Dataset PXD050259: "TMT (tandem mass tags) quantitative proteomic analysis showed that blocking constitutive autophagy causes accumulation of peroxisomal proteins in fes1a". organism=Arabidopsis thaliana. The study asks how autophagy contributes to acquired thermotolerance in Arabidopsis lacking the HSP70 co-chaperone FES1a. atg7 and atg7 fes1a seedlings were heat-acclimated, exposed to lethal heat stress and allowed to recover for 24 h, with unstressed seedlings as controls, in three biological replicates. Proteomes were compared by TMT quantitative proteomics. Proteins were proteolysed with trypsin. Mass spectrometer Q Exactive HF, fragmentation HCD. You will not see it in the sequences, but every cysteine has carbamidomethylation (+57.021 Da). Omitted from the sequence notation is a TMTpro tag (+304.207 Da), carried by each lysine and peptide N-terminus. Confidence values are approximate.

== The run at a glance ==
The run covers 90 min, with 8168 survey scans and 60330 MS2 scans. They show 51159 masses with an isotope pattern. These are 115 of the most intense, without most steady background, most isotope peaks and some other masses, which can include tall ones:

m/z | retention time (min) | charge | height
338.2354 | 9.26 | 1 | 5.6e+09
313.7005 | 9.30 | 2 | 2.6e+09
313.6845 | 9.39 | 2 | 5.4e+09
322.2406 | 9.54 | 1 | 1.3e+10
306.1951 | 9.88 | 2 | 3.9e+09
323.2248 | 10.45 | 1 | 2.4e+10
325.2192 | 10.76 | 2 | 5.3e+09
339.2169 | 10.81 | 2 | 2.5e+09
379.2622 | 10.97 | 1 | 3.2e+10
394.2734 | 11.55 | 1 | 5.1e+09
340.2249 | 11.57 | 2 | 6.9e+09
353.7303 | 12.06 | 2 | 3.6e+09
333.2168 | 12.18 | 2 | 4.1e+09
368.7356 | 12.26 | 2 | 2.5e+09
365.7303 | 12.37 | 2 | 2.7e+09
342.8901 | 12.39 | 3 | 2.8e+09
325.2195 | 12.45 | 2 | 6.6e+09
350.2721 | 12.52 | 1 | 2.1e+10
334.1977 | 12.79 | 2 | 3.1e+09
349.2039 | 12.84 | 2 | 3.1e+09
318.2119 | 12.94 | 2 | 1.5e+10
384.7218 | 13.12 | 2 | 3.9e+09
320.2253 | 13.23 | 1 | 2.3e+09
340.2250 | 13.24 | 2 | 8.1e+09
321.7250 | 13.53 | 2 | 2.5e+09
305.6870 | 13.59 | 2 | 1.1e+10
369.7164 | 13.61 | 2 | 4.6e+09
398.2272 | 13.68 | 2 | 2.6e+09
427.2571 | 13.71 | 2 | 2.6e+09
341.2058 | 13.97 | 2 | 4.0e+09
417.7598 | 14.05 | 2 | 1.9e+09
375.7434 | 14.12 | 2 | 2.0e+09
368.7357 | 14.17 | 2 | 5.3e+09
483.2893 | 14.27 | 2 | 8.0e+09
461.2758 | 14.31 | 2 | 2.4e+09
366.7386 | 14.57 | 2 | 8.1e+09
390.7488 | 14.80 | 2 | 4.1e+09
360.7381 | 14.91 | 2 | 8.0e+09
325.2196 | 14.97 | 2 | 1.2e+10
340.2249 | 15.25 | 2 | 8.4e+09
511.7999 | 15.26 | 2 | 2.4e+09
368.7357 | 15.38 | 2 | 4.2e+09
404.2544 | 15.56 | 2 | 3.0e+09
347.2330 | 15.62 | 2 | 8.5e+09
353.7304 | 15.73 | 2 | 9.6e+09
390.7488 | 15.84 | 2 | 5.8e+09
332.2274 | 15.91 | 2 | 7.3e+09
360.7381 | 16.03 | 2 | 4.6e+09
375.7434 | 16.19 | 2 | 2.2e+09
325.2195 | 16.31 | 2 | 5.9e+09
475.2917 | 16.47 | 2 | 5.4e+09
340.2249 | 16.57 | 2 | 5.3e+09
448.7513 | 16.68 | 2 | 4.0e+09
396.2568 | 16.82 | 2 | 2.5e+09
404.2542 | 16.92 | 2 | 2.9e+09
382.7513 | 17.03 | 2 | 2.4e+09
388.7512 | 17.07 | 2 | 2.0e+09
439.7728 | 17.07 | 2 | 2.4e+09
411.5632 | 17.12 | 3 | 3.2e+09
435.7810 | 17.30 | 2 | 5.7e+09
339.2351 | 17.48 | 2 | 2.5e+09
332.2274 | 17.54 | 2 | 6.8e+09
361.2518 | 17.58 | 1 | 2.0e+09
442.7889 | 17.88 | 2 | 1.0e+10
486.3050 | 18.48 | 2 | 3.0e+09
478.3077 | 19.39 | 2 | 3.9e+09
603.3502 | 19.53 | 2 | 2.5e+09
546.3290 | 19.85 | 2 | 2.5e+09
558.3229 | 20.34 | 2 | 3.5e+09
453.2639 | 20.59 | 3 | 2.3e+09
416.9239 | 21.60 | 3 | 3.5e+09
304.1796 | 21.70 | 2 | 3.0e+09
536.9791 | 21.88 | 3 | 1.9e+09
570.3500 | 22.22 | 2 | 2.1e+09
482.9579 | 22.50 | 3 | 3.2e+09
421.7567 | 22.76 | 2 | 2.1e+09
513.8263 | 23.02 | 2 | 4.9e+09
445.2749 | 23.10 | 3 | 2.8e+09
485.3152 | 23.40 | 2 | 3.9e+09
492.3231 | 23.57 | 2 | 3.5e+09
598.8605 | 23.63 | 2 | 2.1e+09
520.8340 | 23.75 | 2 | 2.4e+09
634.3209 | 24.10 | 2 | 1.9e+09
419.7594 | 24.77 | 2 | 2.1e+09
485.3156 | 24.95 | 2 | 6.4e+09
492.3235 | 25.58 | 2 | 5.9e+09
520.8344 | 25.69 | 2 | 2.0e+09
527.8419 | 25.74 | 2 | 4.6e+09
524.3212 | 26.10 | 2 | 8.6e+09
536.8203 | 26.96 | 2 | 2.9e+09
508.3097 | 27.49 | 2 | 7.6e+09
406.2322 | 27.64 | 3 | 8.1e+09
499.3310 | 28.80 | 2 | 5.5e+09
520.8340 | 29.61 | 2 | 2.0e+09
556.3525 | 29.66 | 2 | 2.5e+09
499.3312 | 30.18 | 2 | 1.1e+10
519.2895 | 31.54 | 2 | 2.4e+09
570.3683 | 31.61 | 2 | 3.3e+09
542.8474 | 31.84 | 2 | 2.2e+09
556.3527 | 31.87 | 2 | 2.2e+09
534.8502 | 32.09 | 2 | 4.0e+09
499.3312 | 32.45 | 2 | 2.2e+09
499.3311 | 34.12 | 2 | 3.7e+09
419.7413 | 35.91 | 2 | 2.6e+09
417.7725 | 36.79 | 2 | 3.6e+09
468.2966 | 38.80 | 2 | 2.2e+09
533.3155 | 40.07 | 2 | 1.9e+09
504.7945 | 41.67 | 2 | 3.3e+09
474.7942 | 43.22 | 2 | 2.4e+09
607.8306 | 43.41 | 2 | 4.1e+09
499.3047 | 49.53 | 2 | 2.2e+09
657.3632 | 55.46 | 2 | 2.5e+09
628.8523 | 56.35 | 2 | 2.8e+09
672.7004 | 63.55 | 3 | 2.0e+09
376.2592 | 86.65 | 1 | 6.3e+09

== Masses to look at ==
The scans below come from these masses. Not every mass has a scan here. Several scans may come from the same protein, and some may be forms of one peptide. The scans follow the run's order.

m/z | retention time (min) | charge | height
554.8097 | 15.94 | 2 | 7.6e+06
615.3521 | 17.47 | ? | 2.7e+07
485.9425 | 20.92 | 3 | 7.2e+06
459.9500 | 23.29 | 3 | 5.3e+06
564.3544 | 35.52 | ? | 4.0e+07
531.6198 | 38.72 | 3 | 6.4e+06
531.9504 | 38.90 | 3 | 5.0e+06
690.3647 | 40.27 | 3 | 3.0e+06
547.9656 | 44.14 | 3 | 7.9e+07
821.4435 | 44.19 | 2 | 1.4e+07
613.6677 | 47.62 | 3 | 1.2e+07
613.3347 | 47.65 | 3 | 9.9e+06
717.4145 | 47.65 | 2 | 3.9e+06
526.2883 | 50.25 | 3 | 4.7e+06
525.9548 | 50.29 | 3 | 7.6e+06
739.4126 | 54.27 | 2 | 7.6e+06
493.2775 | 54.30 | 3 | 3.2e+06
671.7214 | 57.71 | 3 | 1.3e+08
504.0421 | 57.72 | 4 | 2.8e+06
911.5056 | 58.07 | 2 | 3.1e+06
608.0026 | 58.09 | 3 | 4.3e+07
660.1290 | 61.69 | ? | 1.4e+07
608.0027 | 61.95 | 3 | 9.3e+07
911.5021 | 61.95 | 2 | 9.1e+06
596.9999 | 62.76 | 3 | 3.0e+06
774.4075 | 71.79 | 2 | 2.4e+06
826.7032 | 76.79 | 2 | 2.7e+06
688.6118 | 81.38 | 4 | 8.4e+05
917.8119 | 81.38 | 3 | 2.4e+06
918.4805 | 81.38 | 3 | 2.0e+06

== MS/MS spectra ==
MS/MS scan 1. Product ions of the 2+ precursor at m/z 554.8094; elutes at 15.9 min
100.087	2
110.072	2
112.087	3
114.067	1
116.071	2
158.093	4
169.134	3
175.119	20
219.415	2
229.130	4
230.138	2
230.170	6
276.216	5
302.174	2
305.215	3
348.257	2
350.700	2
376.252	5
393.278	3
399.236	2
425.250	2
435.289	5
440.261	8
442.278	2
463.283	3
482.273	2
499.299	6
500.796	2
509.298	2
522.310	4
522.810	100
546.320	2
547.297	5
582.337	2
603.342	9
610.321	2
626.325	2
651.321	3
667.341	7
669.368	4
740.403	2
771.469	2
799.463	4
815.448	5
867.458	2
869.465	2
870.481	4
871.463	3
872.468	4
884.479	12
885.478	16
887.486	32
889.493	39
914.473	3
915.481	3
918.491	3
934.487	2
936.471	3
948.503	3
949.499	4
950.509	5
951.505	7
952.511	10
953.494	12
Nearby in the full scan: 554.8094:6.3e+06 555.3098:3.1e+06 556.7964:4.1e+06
Annotation: 175.119 (y1); 442.278 (y4); 499.299 (y5); 376.252 (b1); 463.283 (b2); 610.321 (b3); 667.341 (b4); 158.093 (y1-NH3); 229.130 (y2-NH3); 425.250 (y4-NH3); 482.273 (y5-NH3); 582.337 (y6-CH4SO); 669.368 (y7-CH4SO); 546.320 (b3-CH4SO); 603.342 (b4-CH4SO); 799.463 (b6-CH4SO); 348.257 (a1); 435.289 (a2); 522.810 (p-CH4SO(2+)); 112.087 (immonium R-NH3); 305.215 (tag ion)
Shortlist:
1. ASM[Oxidation]GPVAR (99%)

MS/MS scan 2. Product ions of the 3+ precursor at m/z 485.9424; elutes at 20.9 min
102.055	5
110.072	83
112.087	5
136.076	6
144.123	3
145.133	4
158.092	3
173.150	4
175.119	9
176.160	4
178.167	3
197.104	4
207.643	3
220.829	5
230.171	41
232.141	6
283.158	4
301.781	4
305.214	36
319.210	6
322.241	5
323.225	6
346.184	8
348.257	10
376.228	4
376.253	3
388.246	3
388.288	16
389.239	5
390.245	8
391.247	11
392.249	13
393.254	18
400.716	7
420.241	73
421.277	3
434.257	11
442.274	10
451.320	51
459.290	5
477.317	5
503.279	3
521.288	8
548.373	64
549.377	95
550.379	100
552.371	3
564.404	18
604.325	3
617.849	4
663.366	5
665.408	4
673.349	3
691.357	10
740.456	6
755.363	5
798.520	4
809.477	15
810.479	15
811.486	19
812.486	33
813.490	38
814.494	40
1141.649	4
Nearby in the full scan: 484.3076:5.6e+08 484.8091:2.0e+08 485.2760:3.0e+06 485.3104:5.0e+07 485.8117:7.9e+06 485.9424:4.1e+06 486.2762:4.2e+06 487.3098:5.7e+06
Annotation: 451.320 (y1); 564.404 (y2); 434.257 (b1); 521.288 (b2); 755.363 (b4); 503.279 (b2-H2O); 604.325 (b3-CH4SO); 691.357 (b4-CH4SO); 102.055 (immonium E); 110.072 (immonium H); 305.214 (tag ion)
Shortlist:
1. ESM[Oxidation]SHLK (70%)
2. other (30%)

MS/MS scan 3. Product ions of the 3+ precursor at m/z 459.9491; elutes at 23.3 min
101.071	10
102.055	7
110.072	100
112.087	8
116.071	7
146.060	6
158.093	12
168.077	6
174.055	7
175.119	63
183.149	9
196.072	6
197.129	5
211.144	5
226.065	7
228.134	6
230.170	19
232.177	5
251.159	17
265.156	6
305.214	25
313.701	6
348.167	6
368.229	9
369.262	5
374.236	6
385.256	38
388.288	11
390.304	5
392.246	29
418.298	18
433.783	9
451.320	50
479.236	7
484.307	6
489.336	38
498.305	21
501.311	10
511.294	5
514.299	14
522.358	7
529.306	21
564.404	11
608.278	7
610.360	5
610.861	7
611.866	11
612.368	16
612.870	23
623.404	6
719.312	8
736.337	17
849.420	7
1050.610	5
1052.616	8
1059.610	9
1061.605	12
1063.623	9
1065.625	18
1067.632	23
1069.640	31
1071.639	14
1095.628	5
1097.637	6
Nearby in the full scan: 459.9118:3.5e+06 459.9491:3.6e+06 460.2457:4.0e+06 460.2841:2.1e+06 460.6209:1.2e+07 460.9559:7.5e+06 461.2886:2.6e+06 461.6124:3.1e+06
Annotation: 451.320 (y1); 522.358 (y2); 623.404 (y3); 418.298 (b1); 489.336 (b2); 313.701 (b3(2+)); 390.304 (a1); 102.055 (immonium E); 110.072 (immonium H); 305.214 (tag ion)
Shortlist:
1. IAHETAK (99%)

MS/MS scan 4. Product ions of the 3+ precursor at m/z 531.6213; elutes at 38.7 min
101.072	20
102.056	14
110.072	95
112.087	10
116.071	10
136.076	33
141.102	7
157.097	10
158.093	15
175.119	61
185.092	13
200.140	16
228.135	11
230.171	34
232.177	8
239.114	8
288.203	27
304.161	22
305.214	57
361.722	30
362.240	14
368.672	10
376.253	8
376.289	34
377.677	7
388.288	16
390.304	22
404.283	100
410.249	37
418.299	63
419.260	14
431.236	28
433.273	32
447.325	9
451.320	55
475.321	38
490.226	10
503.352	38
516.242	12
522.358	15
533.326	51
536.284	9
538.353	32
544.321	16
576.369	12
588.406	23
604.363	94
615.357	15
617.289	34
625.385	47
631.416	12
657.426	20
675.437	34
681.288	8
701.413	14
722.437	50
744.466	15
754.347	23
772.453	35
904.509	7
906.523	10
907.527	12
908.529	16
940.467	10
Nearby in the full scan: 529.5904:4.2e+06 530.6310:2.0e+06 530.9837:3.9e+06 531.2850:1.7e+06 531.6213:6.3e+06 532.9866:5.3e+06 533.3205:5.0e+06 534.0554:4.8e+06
Annotation: 175.119 (y1); 304.161 (y2); 681.288 (y5); 362.240 (b1); 475.321 (b2); 588.406 (b3); 675.437 (b4); 158.093 (y1-NH3); 516.242 (y4-CH4SO); 617.289 (y5-CH4SO); 754.347 (y6-CH4SO); 657.426 (b4-H2O); 447.325 (a2); 102.056 (immonium E); 110.072 (immonium H); 112.087 (immonium R-NH3); 305.214 (tag ion)
Shortlist:
1. GLLSVHTM[Oxidation]EER at M+1 (99%)

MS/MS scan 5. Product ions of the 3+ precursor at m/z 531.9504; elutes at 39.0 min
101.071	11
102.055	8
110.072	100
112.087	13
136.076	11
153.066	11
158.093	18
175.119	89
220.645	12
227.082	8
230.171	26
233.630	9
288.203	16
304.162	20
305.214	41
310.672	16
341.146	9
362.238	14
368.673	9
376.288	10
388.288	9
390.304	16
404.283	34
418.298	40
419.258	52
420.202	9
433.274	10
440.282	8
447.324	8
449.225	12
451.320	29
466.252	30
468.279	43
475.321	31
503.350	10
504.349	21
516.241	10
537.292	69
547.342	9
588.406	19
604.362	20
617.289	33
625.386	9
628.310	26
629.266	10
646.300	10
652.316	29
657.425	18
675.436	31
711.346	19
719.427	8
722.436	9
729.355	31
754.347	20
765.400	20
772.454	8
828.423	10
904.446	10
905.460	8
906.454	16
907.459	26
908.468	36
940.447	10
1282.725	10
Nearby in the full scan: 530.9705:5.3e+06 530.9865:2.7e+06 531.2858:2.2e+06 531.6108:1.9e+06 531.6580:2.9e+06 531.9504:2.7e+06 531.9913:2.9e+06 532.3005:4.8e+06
Annotation: 175.119 (y1); 304.162 (y2); 341.146 (y5(2+)); 362.238 (b1); 475.321 (b2); 588.406 (b3); 675.436 (b4); 158.093 (y1-NH3); 516.241 (y4-CH4SO); 617.289 (y5-CH4SO); 754.347 (y6-CH4SO); 940.447 (y8-CH4SO); 657.425 (b4-H2O); 447.324 (a2); 102.055 (immonium E); 110.072 (immonium H); 112.087 (immonium R-NH3); 305.214 (tag ion)
Shortlist:
1. GLLSVHTM[Oxidation]EER at M+2 (80%)
2. GIEERCEQIR (5%)
3. other (15%)
The fragments do not clearly separate these candidates.

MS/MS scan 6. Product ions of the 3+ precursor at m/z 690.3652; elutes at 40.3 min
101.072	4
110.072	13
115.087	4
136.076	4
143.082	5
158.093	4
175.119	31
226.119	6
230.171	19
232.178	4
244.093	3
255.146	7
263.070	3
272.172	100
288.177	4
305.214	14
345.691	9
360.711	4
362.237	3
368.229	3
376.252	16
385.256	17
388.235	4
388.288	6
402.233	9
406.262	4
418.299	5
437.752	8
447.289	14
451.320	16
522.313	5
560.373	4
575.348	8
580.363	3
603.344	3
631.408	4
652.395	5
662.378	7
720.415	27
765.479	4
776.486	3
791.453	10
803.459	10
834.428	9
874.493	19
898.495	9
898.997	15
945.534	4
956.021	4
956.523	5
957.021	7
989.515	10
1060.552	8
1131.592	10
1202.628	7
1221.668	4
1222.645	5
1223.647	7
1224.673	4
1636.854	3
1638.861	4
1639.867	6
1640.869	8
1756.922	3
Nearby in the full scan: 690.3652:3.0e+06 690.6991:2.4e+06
Annotation: 175.119 (y1); 385.256 (y3); 522.313 (y4); 720.415 (y6); 360.711 (y6(2+)); 791.453 (y7); 376.252 (b1); 447.289 (b2); 575.348 (b3); 803.459 (b5); 874.493 (b6); 945.534 (b7); 1131.592 (b9); 158.093 (y1-NH3); 368.229 (y3-NH3); 989.515 (y9-CH4SO); 1060.552 (y10-CH4SO); 1202.628 (y12-CH4SO); 101.072 (immonium Q); 110.072 (immonium H); 305.214 (tag ion)
Shortlist:
1. AAQDIAAADM[Oxidation]APTHPIR (95%)

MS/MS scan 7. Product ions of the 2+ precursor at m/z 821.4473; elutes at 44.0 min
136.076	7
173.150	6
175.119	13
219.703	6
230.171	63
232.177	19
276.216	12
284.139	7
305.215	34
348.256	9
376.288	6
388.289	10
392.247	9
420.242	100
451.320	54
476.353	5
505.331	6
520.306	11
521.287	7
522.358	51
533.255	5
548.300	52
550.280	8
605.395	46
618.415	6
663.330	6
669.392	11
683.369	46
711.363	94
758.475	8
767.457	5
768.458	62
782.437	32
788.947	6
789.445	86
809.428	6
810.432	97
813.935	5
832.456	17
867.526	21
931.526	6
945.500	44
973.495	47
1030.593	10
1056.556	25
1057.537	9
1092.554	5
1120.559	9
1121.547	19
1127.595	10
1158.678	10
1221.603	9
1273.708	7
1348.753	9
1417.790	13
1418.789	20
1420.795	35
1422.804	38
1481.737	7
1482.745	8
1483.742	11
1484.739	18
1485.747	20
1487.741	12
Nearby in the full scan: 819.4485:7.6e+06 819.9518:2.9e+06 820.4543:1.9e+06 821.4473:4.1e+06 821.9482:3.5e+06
Annotation: 451.320 (y1); 522.358 (y2); 669.392 (y3); 832.456 (y4); 931.526 (y5); 420.242 (b1); 548.300 (b2); 711.363 (b3); 810.432 (b4); 973.495 (b5); 505.331 (y2-NH3); 605.395 (y3-CH4SO); 768.458 (y4-CH4SO); 867.526 (y5-CH4SO); 1030.593 (y6-CH4SO); 392.247 (a1); 520.306 (a2); 683.369 (a3); 782.437 (a4); 945.500 (a5); 789.445 (p-CH4SO(2+)); 136.076 (immonium Y); 305.215 (tag ion)
Shortlist:
1. DQYVYM[Oxidation]AK (99%)

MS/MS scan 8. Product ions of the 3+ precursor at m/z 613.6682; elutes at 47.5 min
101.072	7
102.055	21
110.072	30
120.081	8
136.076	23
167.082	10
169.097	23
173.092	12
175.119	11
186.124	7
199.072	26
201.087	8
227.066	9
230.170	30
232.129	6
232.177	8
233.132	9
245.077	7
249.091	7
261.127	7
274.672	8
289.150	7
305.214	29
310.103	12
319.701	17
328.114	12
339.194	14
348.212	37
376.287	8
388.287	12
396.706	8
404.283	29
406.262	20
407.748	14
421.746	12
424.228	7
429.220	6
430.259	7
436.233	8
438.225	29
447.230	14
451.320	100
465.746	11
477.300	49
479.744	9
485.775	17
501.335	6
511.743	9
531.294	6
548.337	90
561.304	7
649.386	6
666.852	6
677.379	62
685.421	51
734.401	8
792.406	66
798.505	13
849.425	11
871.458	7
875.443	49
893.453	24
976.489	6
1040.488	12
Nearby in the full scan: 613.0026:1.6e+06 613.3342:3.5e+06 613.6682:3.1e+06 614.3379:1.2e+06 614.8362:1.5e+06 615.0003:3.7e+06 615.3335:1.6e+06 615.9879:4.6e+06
Annotation: 451.320 (y1); 685.421 (y3); 798.505 (y4); 406.262 (b1); 477.300 (b2); 548.337 (b3); 677.379 (b4); 792.406 (b5); 893.453 (b6); 1040.488 (b7); 875.443 (b6-H2O); 976.489 (b7-CH4SO); 649.386 (a4); 173.092 (int(AE-CO)); 201.087 (int(AE)); 227.066 (int(ED-H2O)); 233.132 (int(M[Oxidation]I-CO)); 245.077 (int(ED)); 249.091 (int(TM[Oxidation])); 261.127 (int(M[Oxidation]I)); 102.055 (immonium E); 136.076 (immonium Y); 305.214 (tag ion)
Shortlist:
1. TAAEDTM[Oxidation]IAYK at M+1 (60%)
2. TAAEDTM[Oxidation]LAYK at M+1 (35%)
The sequence fits with Ile and with Leu.

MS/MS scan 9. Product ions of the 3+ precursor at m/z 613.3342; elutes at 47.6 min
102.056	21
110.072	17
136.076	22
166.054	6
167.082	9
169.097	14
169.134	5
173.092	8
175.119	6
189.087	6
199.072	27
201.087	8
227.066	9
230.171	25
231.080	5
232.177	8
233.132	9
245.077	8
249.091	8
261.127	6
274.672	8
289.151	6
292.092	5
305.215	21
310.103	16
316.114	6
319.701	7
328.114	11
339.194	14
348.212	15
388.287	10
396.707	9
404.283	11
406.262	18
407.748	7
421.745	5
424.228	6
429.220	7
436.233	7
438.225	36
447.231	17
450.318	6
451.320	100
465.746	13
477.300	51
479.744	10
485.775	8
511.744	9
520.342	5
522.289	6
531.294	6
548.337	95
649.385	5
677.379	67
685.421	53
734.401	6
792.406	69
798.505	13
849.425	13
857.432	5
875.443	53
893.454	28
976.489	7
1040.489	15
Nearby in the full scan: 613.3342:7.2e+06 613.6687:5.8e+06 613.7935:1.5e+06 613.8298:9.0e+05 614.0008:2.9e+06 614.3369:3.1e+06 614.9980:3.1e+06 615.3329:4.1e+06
Annotation: 451.320 (y1); 685.421 (y3); 798.505 (y4); 406.262 (b1); 477.300 (b2); 548.337 (b3); 677.379 (b4); 792.406 (b5); 893.454 (b6); 1040.489 (b7); 875.443 (b6-H2O); 976.489 (b7-CH4SO); 520.342 (a3); 649.385 (a4); 173.092 (int(AE-CO)); 201.087 (int(AE)); 227.066 (int(ED-H2O)); 231.080 (int(TM[Oxidation]-H2O)); 233.132 (int(M[Oxidation]L-CO)); 245.077 (int(ED)); 249.091 (int(TM[Oxidation])); 261.127 (int(M[Oxidation]L)); 316.114 (int(AED)); 102.056 (immonium E); 136.076 (immonium Y); 305.215 (tag ion)
Shortlist:
1. TAAEDTM[Oxidation]LAYK (50%)
2. TAAEDTM[Oxidation]IAYK (50%)
The sequence fits with Ile and with Leu.

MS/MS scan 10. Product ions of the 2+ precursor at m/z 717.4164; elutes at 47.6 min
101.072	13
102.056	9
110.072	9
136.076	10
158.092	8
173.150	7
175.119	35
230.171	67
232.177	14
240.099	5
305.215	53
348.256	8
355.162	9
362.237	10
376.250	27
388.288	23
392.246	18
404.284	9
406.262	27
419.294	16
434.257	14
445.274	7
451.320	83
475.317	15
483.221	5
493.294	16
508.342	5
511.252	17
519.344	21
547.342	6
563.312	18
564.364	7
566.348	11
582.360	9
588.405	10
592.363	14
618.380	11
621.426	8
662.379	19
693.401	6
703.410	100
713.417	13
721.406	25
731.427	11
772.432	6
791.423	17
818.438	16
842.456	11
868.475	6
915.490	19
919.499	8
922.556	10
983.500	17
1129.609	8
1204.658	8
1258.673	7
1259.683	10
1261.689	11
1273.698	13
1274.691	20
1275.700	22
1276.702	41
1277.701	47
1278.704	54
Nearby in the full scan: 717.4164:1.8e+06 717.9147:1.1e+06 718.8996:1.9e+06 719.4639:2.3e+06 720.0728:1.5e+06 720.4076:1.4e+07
Annotation: 451.320 (y1); 566.348 (y2); 713.417 (y3); 842.456 (y4); 392.246 (b1); 493.294 (b2); 592.363 (b3); 721.406 (b4); 868.475 (b5); 983.500 (b6); 564.364 (a3); 102.056 (immonium E); 305.215 (tag ion)
Shortlist:
1. STVEFDK (90%)

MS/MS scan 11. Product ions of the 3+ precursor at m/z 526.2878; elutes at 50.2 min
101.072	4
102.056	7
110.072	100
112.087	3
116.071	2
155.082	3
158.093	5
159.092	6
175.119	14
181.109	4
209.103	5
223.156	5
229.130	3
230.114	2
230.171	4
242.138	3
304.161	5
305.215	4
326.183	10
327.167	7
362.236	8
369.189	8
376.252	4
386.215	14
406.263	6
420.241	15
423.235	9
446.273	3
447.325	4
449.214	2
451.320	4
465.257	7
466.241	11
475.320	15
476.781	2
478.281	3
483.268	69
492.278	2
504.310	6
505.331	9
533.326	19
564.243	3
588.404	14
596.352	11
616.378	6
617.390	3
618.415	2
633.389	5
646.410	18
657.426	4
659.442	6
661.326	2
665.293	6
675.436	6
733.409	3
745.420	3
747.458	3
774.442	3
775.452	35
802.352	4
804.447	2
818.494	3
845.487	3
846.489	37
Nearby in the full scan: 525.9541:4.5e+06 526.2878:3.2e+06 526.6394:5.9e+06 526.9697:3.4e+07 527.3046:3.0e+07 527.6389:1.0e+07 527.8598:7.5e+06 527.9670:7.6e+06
Annotation: 175.119 (y1); 304.161 (y2); 564.243 (y4); 665.293 (y5); 802.352 (y6); 362.236 (b1); 475.320 (b2); 588.404 (b3); 675.436 (b4); 158.093 (y1-NH3); 657.426 (b4-H2O); 447.325 (a2); 102.056 (immonium E); 110.072 (immonium H); 112.087 (immonium R-NH3); 305.215 (tag ion)
Shortlist:
1. GLLSVHTMEER at M+1 (99%)

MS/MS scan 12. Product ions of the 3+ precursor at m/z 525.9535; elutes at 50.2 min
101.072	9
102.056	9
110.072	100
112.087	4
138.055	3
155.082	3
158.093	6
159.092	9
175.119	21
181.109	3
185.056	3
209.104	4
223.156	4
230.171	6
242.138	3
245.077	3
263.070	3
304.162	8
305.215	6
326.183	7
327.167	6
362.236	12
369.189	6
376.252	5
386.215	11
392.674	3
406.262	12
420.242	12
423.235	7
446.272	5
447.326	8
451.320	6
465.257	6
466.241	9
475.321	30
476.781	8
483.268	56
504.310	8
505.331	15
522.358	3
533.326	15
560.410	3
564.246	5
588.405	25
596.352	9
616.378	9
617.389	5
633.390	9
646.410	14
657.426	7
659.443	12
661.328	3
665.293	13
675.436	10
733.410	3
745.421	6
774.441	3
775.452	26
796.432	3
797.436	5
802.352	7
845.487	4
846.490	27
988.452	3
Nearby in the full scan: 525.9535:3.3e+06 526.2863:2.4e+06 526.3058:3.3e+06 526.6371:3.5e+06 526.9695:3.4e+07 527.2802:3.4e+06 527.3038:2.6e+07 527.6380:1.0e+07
Annotation: 175.119 (y1); 304.162 (y2); 564.246 (y4); 665.293 (y5); 802.352 (y6); 988.452 (y8); 362.236 (b1); 475.321 (b2); 588.405 (b3); 675.436 (b4); 158.093 (y1-NH3); 392.674 (y6-H2O(2+)); 657.426 (b4-H2O); 447.326 (a2); 560.410 (a3); 102.056 (immonium E); 110.072 (immonium H); 112.087 (immonium R-NH3); 305.215 (tag ion)
Shortlist:
1. GLLSVHTMEER (99%)

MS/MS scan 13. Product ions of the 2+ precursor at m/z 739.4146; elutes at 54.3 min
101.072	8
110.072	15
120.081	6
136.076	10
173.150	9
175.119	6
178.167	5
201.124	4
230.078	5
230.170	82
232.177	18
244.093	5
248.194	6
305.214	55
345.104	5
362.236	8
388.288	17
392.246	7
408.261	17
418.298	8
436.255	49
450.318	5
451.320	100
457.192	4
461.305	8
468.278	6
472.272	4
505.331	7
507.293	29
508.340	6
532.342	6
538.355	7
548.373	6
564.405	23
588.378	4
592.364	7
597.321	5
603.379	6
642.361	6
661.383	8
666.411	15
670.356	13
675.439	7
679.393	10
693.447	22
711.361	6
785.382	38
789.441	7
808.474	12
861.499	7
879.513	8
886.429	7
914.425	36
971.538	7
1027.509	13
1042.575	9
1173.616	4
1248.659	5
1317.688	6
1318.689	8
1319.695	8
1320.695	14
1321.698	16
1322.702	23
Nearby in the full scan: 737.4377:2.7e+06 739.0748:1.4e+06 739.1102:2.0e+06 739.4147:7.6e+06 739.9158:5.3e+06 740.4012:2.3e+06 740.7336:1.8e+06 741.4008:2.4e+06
Annotation: 451.320 (y1); 564.405 (y2); 693.447 (y3); 808.474 (y4); 971.538 (y5); 1042.575 (y6); 436.255 (b1); 507.293 (b2); 670.356 (b3); 785.382 (b4); 914.425 (b5); 1027.509 (b6); 675.439 (y3-H2O); 408.261 (a1); 642.361 (a3); 886.429 (a5); 136.076 (immonium Y); 305.214 (tag ion)
Shortlist:
1. MAYDEIK (99%)

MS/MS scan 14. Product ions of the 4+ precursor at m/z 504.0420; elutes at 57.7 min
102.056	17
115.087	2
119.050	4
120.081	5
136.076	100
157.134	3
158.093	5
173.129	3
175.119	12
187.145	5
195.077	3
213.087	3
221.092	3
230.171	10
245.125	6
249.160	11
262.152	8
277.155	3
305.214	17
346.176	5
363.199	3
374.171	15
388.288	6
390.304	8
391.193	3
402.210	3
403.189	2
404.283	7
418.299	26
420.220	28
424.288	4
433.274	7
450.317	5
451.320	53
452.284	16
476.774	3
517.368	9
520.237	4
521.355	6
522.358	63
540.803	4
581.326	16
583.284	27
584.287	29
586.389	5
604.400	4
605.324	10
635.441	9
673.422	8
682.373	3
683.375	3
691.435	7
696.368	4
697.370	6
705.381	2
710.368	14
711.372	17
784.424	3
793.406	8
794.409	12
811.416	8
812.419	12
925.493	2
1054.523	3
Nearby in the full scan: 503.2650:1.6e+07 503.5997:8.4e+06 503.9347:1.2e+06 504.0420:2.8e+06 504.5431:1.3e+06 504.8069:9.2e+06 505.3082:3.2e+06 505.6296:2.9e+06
Annotation: 175.119 (y1); 262.152 (y2); 391.193 (y3); 520.237 (y4); 476.774 (y5(2+)); 540.803 (y6(2+)); 605.324 (y7(2+)); 705.381 (y9(2+)); 418.299 (b1); 517.368 (b2); 604.400 (b3); 691.435 (b4); 158.093 (y1-NH3); 245.125 (y2-NH3); 374.171 (y3-NH3); 586.389 (b3-H2O); 673.422 (b4-H2O); 390.304 (a1); 102.056 (immonium E); 305.214 (tag ion)
Shortlist:
1. IVSSIEQKEESR (99%)

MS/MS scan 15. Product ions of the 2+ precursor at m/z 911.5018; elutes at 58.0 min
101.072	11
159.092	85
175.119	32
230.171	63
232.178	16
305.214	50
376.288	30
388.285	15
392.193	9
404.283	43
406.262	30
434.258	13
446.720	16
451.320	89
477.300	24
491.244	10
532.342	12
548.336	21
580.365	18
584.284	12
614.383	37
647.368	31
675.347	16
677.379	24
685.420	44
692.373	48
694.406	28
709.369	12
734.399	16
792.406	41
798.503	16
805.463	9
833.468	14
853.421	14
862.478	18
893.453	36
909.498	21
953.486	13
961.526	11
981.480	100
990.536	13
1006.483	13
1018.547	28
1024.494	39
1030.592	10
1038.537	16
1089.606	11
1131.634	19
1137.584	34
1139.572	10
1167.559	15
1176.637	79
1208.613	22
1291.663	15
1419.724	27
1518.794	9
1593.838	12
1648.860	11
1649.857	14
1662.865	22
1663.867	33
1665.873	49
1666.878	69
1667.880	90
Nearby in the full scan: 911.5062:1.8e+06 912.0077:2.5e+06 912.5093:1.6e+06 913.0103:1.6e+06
Annotation: 451.320 (y1); 614.383 (y2); 685.420 (y3); 798.503 (y4); 1030.592 (y6); 406.262 (b1); 477.300 (b2); 548.336 (b3); 677.379 (b4); 792.406 (b5); 893.453 (b6); 1024.494 (b7); 1137.584 (b8); 1208.613 (b9); 1006.483 (b7-H2O); 305.214 (tag ion)
Shortlist:
1. TAAEDTMLAYK (50%)
2. TAAEDTMIAYK (50%)
The sequence fits with Ile and with Leu.

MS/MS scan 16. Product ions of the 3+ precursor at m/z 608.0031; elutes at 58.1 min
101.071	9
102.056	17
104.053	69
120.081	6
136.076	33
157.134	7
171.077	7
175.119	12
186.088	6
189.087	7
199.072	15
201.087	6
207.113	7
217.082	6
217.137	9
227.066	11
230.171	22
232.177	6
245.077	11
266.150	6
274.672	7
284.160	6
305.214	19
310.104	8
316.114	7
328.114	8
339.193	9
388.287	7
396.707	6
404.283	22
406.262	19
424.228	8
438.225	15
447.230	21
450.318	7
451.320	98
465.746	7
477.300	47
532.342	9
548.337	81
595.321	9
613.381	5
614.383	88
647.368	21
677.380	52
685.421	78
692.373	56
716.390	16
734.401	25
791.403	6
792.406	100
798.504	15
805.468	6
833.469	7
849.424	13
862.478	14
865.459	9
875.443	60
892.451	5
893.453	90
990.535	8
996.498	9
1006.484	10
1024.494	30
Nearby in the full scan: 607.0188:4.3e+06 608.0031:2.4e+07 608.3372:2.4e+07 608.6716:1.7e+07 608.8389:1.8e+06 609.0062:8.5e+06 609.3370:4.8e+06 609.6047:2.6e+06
Annotation: 451.320 (y1); 614.383 (y2); 685.421 (y3); 798.504 (y4); 406.262 (b1); 477.300 (b2); 548.337 (b3); 677.380 (b4); 792.406 (b5); 893.453 (b6); 1024.494 (b7); 875.443 (b6-H2O); 1006.484 (b7-H2O); 865.459 (a6); 996.498 (a7); 189.087 (int(DT-CO)); 199.072 (int(DT-H2O)); 201.087 (int(AE)); 217.082 (int(DT)); 227.066 (int(ED-H2O)); 245.077 (int(ED)); 316.114 (int(AED)); 102.056 (immonium E); 104.053 (immonium M); 136.076 (immonium Y); 305.214 (tag ion)
Shortlist:
1. TAAEDTMLAYK (50%)
2. TAAEDTMIAYK (50%)
The sequence fits with Ile and with Leu.

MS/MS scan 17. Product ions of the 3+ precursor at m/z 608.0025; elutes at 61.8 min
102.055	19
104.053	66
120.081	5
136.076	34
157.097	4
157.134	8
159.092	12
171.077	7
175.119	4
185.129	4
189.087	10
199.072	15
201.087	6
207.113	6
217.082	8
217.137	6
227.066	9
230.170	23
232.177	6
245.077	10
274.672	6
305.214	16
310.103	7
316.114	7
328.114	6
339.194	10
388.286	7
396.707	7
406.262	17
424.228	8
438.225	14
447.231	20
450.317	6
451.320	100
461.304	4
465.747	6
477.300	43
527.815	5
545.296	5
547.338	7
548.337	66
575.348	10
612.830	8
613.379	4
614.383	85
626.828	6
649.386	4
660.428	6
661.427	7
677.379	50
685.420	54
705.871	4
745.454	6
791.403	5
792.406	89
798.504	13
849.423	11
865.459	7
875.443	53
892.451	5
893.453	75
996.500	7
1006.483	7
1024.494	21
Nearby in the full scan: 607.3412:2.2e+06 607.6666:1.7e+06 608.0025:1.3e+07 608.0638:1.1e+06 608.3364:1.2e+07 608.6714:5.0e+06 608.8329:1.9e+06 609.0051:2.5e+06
Annotation: 451.320 (y1); 614.383 (y2); 685.420 (y3); 798.504 (y4); 406.262 (b1); 477.300 (b2); 548.337 (b3); 677.379 (b4); 792.406 (b5); 893.453 (b6); 1024.494 (b7); 875.443 (b6-H2O); 1006.483 (b7-H2O); 649.386 (a4); 865.459 (a6); 996.500 (a7); 157.134 (int(LA-CO)); 185.129 (int(LA)); 189.087 (int(DT-CO)); 199.072 (int(DT-H2O)); 201.087 (int(AE)); 217.082 (int(DT)); 227.066 (int(ED-H2O)); 245.077 (int(ED)); 316.114 (int(AED)); 102.055 (immonium E); 104.053 (immonium M); 136.076 (immonium Y); 305.214 (tag ion)
Shortlist:
1. TAAEDTMLAYK (50%)
2. TAAEDTMIAYK (50%)
The sequence fits with Ile and with Leu.

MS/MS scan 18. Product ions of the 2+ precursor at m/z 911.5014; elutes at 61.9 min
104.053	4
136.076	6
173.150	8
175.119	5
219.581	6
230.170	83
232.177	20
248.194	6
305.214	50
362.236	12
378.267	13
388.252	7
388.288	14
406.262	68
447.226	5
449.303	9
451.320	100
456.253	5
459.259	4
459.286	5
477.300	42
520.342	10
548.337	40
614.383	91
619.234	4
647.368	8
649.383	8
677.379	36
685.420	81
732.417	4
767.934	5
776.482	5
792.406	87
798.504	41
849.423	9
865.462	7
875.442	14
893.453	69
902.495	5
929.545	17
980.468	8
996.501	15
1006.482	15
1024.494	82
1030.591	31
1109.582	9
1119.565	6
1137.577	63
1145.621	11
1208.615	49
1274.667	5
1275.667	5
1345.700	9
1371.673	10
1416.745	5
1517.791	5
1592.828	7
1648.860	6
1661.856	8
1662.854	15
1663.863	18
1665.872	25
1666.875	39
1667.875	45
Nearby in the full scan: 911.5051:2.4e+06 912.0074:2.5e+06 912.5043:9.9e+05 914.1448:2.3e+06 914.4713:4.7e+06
Annotation: 451.320 (y1); 614.383 (y2); 685.420 (y3); 798.504 (y4); 929.545 (y5); 1030.591 (y6); 1145.621 (y7); 1274.667 (y8); 1345.700 (y9); 1416.745 (y10); 406.262 (b1); 477.300 (b2); 548.337 (b3); 677.379 (b4); 792.406 (b5); 893.453 (b6); 1024.494 (b7); 1137.577 (b8); 1208.615 (b9); 1371.673 (b10); 459.286 (b2-H2O); 875.442 (b6-H2O); 1006.482 (b7-H2O); 1119.565 (b8-H2O); 378.267 (a1); 449.303 (a2); 520.342 (a3); 649.383 (a4); 865.462 (a6); 996.501 (a7); 1109.582 (a8); 902.495 (p-H2O(2+)); 104.053 (immonium M); 136.076 (immonium Y); 305.214 (tag ion); 1275.667 (y8 13C)
Shortlist:
1. TAAEDTMLAYK (50%)
2. TAAEDTMIAYK (50%)
The sequence fits with Ile and with Leu.

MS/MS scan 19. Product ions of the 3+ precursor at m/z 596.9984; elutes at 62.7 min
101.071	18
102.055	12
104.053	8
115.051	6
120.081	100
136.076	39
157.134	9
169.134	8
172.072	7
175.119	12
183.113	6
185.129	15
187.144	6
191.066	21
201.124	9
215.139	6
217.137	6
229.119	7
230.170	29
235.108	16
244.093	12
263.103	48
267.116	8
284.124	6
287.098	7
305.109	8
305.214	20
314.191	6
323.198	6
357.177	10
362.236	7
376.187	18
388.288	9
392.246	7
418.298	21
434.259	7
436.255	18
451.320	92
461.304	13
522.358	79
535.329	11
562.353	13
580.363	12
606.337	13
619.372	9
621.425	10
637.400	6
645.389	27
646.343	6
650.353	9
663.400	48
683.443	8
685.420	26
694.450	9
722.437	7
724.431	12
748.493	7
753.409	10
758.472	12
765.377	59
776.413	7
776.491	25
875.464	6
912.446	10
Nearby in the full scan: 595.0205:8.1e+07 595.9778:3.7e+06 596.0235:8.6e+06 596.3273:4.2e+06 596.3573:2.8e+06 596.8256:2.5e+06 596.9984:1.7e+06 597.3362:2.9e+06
Annotation: 451.320 (y1); 522.358 (y2); 621.425 (y3); 436.255 (b1); 535.329 (b2); 650.353 (b3); 765.377 (b4); 912.446 (b5); 101.071 (immonium Q); 104.053 (immonium M); 120.081 (immonium F); 305.214 (tag ion)
Shortlist:
1. MVDDFQQVAK (99%)

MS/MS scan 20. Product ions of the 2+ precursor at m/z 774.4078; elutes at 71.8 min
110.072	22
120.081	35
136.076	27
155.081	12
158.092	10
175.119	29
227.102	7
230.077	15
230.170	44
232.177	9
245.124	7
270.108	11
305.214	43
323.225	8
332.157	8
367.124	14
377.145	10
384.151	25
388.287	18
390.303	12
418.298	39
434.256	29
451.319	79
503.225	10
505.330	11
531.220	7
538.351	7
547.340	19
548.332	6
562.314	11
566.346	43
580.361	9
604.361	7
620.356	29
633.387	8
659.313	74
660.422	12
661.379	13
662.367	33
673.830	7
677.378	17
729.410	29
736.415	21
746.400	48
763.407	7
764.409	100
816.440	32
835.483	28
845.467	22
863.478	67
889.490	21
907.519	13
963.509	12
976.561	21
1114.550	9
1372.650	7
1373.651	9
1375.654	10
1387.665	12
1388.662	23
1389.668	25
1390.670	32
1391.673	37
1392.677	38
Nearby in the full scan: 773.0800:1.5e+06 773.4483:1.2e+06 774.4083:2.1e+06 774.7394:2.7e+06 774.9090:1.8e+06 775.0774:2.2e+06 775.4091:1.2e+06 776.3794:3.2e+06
Annotation: 175.119 (y1); 659.313 (y5); 1114.550 (y9); 434.256 (b1); 547.340 (b2); 660.422 (b3); 889.490 (b5); 158.092 (y1-NH3); 245.124 (y2-NH3); 332.157 (y3-NH3); 120.081 (immonium F); 136.076 (immonium Y); 305.214 (tag ion)
Shortlist:
1. ELINDFYSSR (99%)

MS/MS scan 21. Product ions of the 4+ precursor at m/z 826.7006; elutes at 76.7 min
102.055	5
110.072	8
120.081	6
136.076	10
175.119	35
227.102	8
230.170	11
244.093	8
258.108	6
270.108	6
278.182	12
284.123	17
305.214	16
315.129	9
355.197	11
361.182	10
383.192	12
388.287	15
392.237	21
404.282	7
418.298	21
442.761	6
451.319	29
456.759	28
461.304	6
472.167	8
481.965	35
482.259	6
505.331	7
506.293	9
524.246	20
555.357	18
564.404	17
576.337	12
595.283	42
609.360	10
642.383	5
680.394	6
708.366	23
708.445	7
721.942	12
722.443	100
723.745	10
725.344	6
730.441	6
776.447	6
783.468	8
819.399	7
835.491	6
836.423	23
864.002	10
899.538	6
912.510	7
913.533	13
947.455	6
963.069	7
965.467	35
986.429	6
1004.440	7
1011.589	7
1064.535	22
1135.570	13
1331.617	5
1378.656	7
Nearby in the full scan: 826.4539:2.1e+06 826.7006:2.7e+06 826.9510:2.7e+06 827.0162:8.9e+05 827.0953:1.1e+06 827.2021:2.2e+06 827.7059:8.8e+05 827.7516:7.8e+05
Annotation: 175.119 (y1); 361.182 (y3); 524.246 (y4); 595.283 (y5); 708.366 (y6); 836.423 (y7); 965.467 (y8); 1064.535 (y9); 1135.570 (y10); 1378.656 (y12); 418.298 (b1); 555.357 (b2); 278.182 (b2(2+)); 783.468 (b4); 392.237 (b4(2+)); 912.510 (b5); 456.759 (b5(2+)); 506.293 (b6(2+)); 722.443 (b7(2+)); 481.965 (b7(3+)); 835.491 (b9(2+)); 864.002 (b10(2+)); 576.337 (b10(3+)); 913.533 (b11(2+)); 609.360 (b11(3+)); 963.069 (b12(2+)); 642.383 (b12(3+)); 680.394 (b13(3+)); 819.399 (y7-NH3); 947.455 (y8-H2O); 227.102 (int(PE)); 244.093 (int(NE)); 258.108 (int(EQ)); 284.123 (int(PEG)); 315.129 (int(NEA)); 383.192 (int(PEGV)); 482.259 (int(PEGVV)); 776.447 (int(DEVK)); 102.055 (immonium E); 110.072 (immonium H); 136.076 (immonium Y); 305.214 (tag ion)
Shortlist:
1. LHLDEVKPEGVVNEAVEQIAYADR at M+1 (95%)
2. LHLDEVKPEGVVN[Deamidated]EAVEQIAYADR (5%)
Deamidation and a 13C precursor both add about 1 Da.

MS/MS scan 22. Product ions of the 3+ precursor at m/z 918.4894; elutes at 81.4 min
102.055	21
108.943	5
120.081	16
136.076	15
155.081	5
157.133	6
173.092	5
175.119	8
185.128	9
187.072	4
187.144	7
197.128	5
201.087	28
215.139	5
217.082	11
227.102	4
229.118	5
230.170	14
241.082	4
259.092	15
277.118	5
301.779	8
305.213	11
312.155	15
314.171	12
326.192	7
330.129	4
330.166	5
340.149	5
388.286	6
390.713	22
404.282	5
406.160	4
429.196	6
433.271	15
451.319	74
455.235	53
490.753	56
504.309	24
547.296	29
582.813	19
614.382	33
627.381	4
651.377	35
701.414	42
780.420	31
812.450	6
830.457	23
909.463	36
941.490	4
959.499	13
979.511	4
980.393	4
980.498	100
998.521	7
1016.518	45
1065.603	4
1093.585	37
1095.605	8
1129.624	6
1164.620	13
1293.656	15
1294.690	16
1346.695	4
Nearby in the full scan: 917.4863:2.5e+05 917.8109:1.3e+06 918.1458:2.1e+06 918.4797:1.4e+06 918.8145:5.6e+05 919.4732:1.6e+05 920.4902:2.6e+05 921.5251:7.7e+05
Annotation: 451.319 (y1); 614.382 (y2); 701.414 (y3); 830.457 (y4); 959.499 (y5); 1016.518 (y6); 433.271 (b1); 504.309 (b2); 651.377 (b3); 780.420 (b4); 909.463 (b5); 980.498 (b6); 1093.585 (b7); 1164.620 (b8); 1293.656 (b9); 812.450 (y4-H2O); 941.490 (y5-H2O); 157.133 (int(AI-CO)); 173.092 (int(EA-CO)); 185.128 (int(AI)); 187.072 (int(GE)); 187.144 (int(TL-CO)); 197.128 (int(TL-H2O)); 201.087 (int(EA)); 215.139 (int(TL)); 217.082 (int(DT)); 229.118 (int(LD)); 241.082 (int(EE-H2O)); 259.092 (int(EE)); 277.118 (int(FE)); 312.155 (int(LDT-H2O)); 314.171 (int(EAI)); 330.129 (int(EEA)); 330.166 (int(LDT)); 406.160 (int(FEE)); 429.196 (int(AELD)); 102.055 (immonium E); 120.081 (immonium F); 136.076 (immonium Y); 305.213 (tag ion)
Shortlist:
1. QAFEEAIAELDTLGEESYK at M+2 (90%)

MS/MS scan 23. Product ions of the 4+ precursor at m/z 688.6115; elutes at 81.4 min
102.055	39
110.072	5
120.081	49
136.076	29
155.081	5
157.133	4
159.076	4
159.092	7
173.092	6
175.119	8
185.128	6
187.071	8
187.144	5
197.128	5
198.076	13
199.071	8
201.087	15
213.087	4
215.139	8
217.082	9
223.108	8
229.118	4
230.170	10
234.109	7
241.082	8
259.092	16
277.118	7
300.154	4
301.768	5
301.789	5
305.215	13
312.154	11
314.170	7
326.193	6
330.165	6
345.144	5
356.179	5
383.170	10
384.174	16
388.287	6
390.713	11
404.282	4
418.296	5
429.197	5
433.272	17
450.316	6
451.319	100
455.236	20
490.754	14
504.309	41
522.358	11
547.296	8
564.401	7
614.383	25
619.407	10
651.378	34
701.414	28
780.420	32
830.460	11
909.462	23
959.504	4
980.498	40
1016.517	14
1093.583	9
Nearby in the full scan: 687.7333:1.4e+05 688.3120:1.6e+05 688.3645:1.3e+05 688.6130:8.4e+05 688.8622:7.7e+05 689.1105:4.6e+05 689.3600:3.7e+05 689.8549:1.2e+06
Annotation: 451.319 (y1); 614.383 (y2); 701.414 (y3); 830.460 (y4); 959.504 (y5); 1016.517 (y6); 433.272 (b1); 504.309 (b2); 651.378 (b3); 780.420 (b4); 909.462 (b5); 980.498 (b6); 1093.583 (b7); 157.133 (int(AI-CO)); 159.076 (int(GE-CO)); 173.092 (int(EA-CO)); 185.128 (int(AI)); 187.071 (int(GE)); 187.144 (int(TL-CO)); 197.128 (int(TL-H2O)); 199.071 (int(DT-H2O)); 201.087 (int(EA)); 215.139 (int(TL)); 217.082 (int(DT)); 229.118 (int(LD)); 241.082 (int(EE-H2O)); 259.092 (int(EE)); 277.118 (int(FE)); 300.154 (int(LGE)); 312.154 (int(LDT-H2O)); 314.170 (int(EAI)); 330.165 (int(LDT)); 429.197 (int(AELD)); 102.055 (immonium E); 120.081 (immonium F); 136.076 (immonium Y); 305.215 (tag ion)
Shortlist:
1. QAFEEAIAELDTLGEESYK (99%)

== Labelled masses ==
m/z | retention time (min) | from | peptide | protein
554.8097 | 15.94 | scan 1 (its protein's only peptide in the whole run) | ASM[Oxidation]GPVAR | DGK3 (rests on one peptide)
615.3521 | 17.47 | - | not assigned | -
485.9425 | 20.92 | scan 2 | ESM[Oxidation]SHLK (uncertain) | VPS45, if the peptide is right
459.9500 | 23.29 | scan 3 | IAHETAK | VPS45
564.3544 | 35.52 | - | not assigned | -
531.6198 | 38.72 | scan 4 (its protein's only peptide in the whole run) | GLLSVHTM[Oxidation]EER at M+1 | CobW C-terminal domain-containing protein (A0A654ESB2) (rests on one peptide)
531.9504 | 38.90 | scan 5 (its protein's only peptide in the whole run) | GLLSVHTM[Oxidation]EER at M+2 (uncertain) | CobW C-terminal domain-containing protein (A0A654ESB2), if the peptide is right (rests on one peptide)
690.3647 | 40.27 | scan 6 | AAQDIAAADM[Oxidation]APTHPIR | GRF6
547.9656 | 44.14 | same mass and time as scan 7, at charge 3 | DQYVYM[Oxidation]AK | GRF6 (or a close relative)
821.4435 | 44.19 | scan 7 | DQYVYM[Oxidation]AK | GRF6 (or a close relative)
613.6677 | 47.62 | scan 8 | TAAEDTM[Oxidation]IAYK at M+1 (I or L uncertain) | GRF6 (or a close relative)
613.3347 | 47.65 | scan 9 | TAAEDTM[Oxidation]LAYK (I or L uncertain) | GRF6 (or a close relative)
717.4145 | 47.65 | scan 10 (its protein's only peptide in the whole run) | STVEFDK | CPN60A2 (rests on one peptide)
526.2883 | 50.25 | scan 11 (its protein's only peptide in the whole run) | GLLSVHTMEER at M+1 | CobW C-terminal domain-containing protein (A0A654ESB2) (rests on one peptide)
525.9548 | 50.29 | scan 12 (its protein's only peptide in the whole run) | GLLSVHTMEER | CobW C-terminal domain-containing protein (A0A654ESB2) (rests on one peptide)
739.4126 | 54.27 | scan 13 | MAYDEIK | CSN1
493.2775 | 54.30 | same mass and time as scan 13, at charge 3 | MAYDEIK | CSN1
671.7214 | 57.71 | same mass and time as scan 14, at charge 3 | IVSSIEQKEESR | GRF6 (or a close relative)
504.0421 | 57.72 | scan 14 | IVSSIEQKEESR | GRF6 (or a close relative)
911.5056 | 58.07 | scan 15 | TAAEDTMLAYK (I or L uncertain) | GRF6 (or a close relative)
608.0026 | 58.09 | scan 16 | TAAEDTMLAYK (I or L uncertain) | GRF6 (or a close relative)
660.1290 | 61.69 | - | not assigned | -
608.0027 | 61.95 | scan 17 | TAAEDTMLAYK (I or L uncertain) | GRF6 (or a close relative)
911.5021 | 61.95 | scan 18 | TAAEDTMLAYK (I or L uncertain) | GRF6 (or a close relative)
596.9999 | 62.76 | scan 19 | MVDDFQQVAK | VPS45
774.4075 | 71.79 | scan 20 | ELINDFYSSR | CSN1
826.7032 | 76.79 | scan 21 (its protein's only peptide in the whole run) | LHLDEVKPEGVVNEAVEQIAYADR at M+1 | CobW C-terminal domain-containing protein (A0A654ESB2) (rests on one peptide)
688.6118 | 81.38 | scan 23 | QAFEEAIAELDTLGEESYK | GRF6 (or a close relative)
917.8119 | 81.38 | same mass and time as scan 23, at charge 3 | QAFEEAIAELDTLGEESYK | GRF6 (or a close relative)
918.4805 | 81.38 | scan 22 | QAFEEAIAELDTLGEESYK at M+2 | GRF6 (or a close relative)

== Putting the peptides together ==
- Scans 3 and 19: 2 peptides of Vacuolar protein sorting-associated protein 45 homolog (VPS45, O49048). These scans cover residues 195-201 and 300-309 of its 569 residues. Scan 2 may belong here too.
- Scans 4, 11, 12 and 21: 2 peptides of CobW C-terminal domain-containing protein (At1g80480, A0A654ESB2). These scans cover residues 222-245 and 385-395 of its 444 residues. Scan 5 may belong here too.
- Scans 6, 7, 8, 9, 14, 15, 16, 17, 18, 22 and 23: 6 peptides of 14-3-3-like protein G-BOX factor 14 lambda (GRF6, P48349). These scans cover residues 8-15, 68-79, 149-176 and 203-221 of its 248 residues. 5 of the peptides could also come from a close relative.
- Scans 13 and 20: 2 peptides of COP9 signalosome complex subunit 1 (CSN1, P45432). These scans cover residues 72-78 and 297-306 of its 441 residues.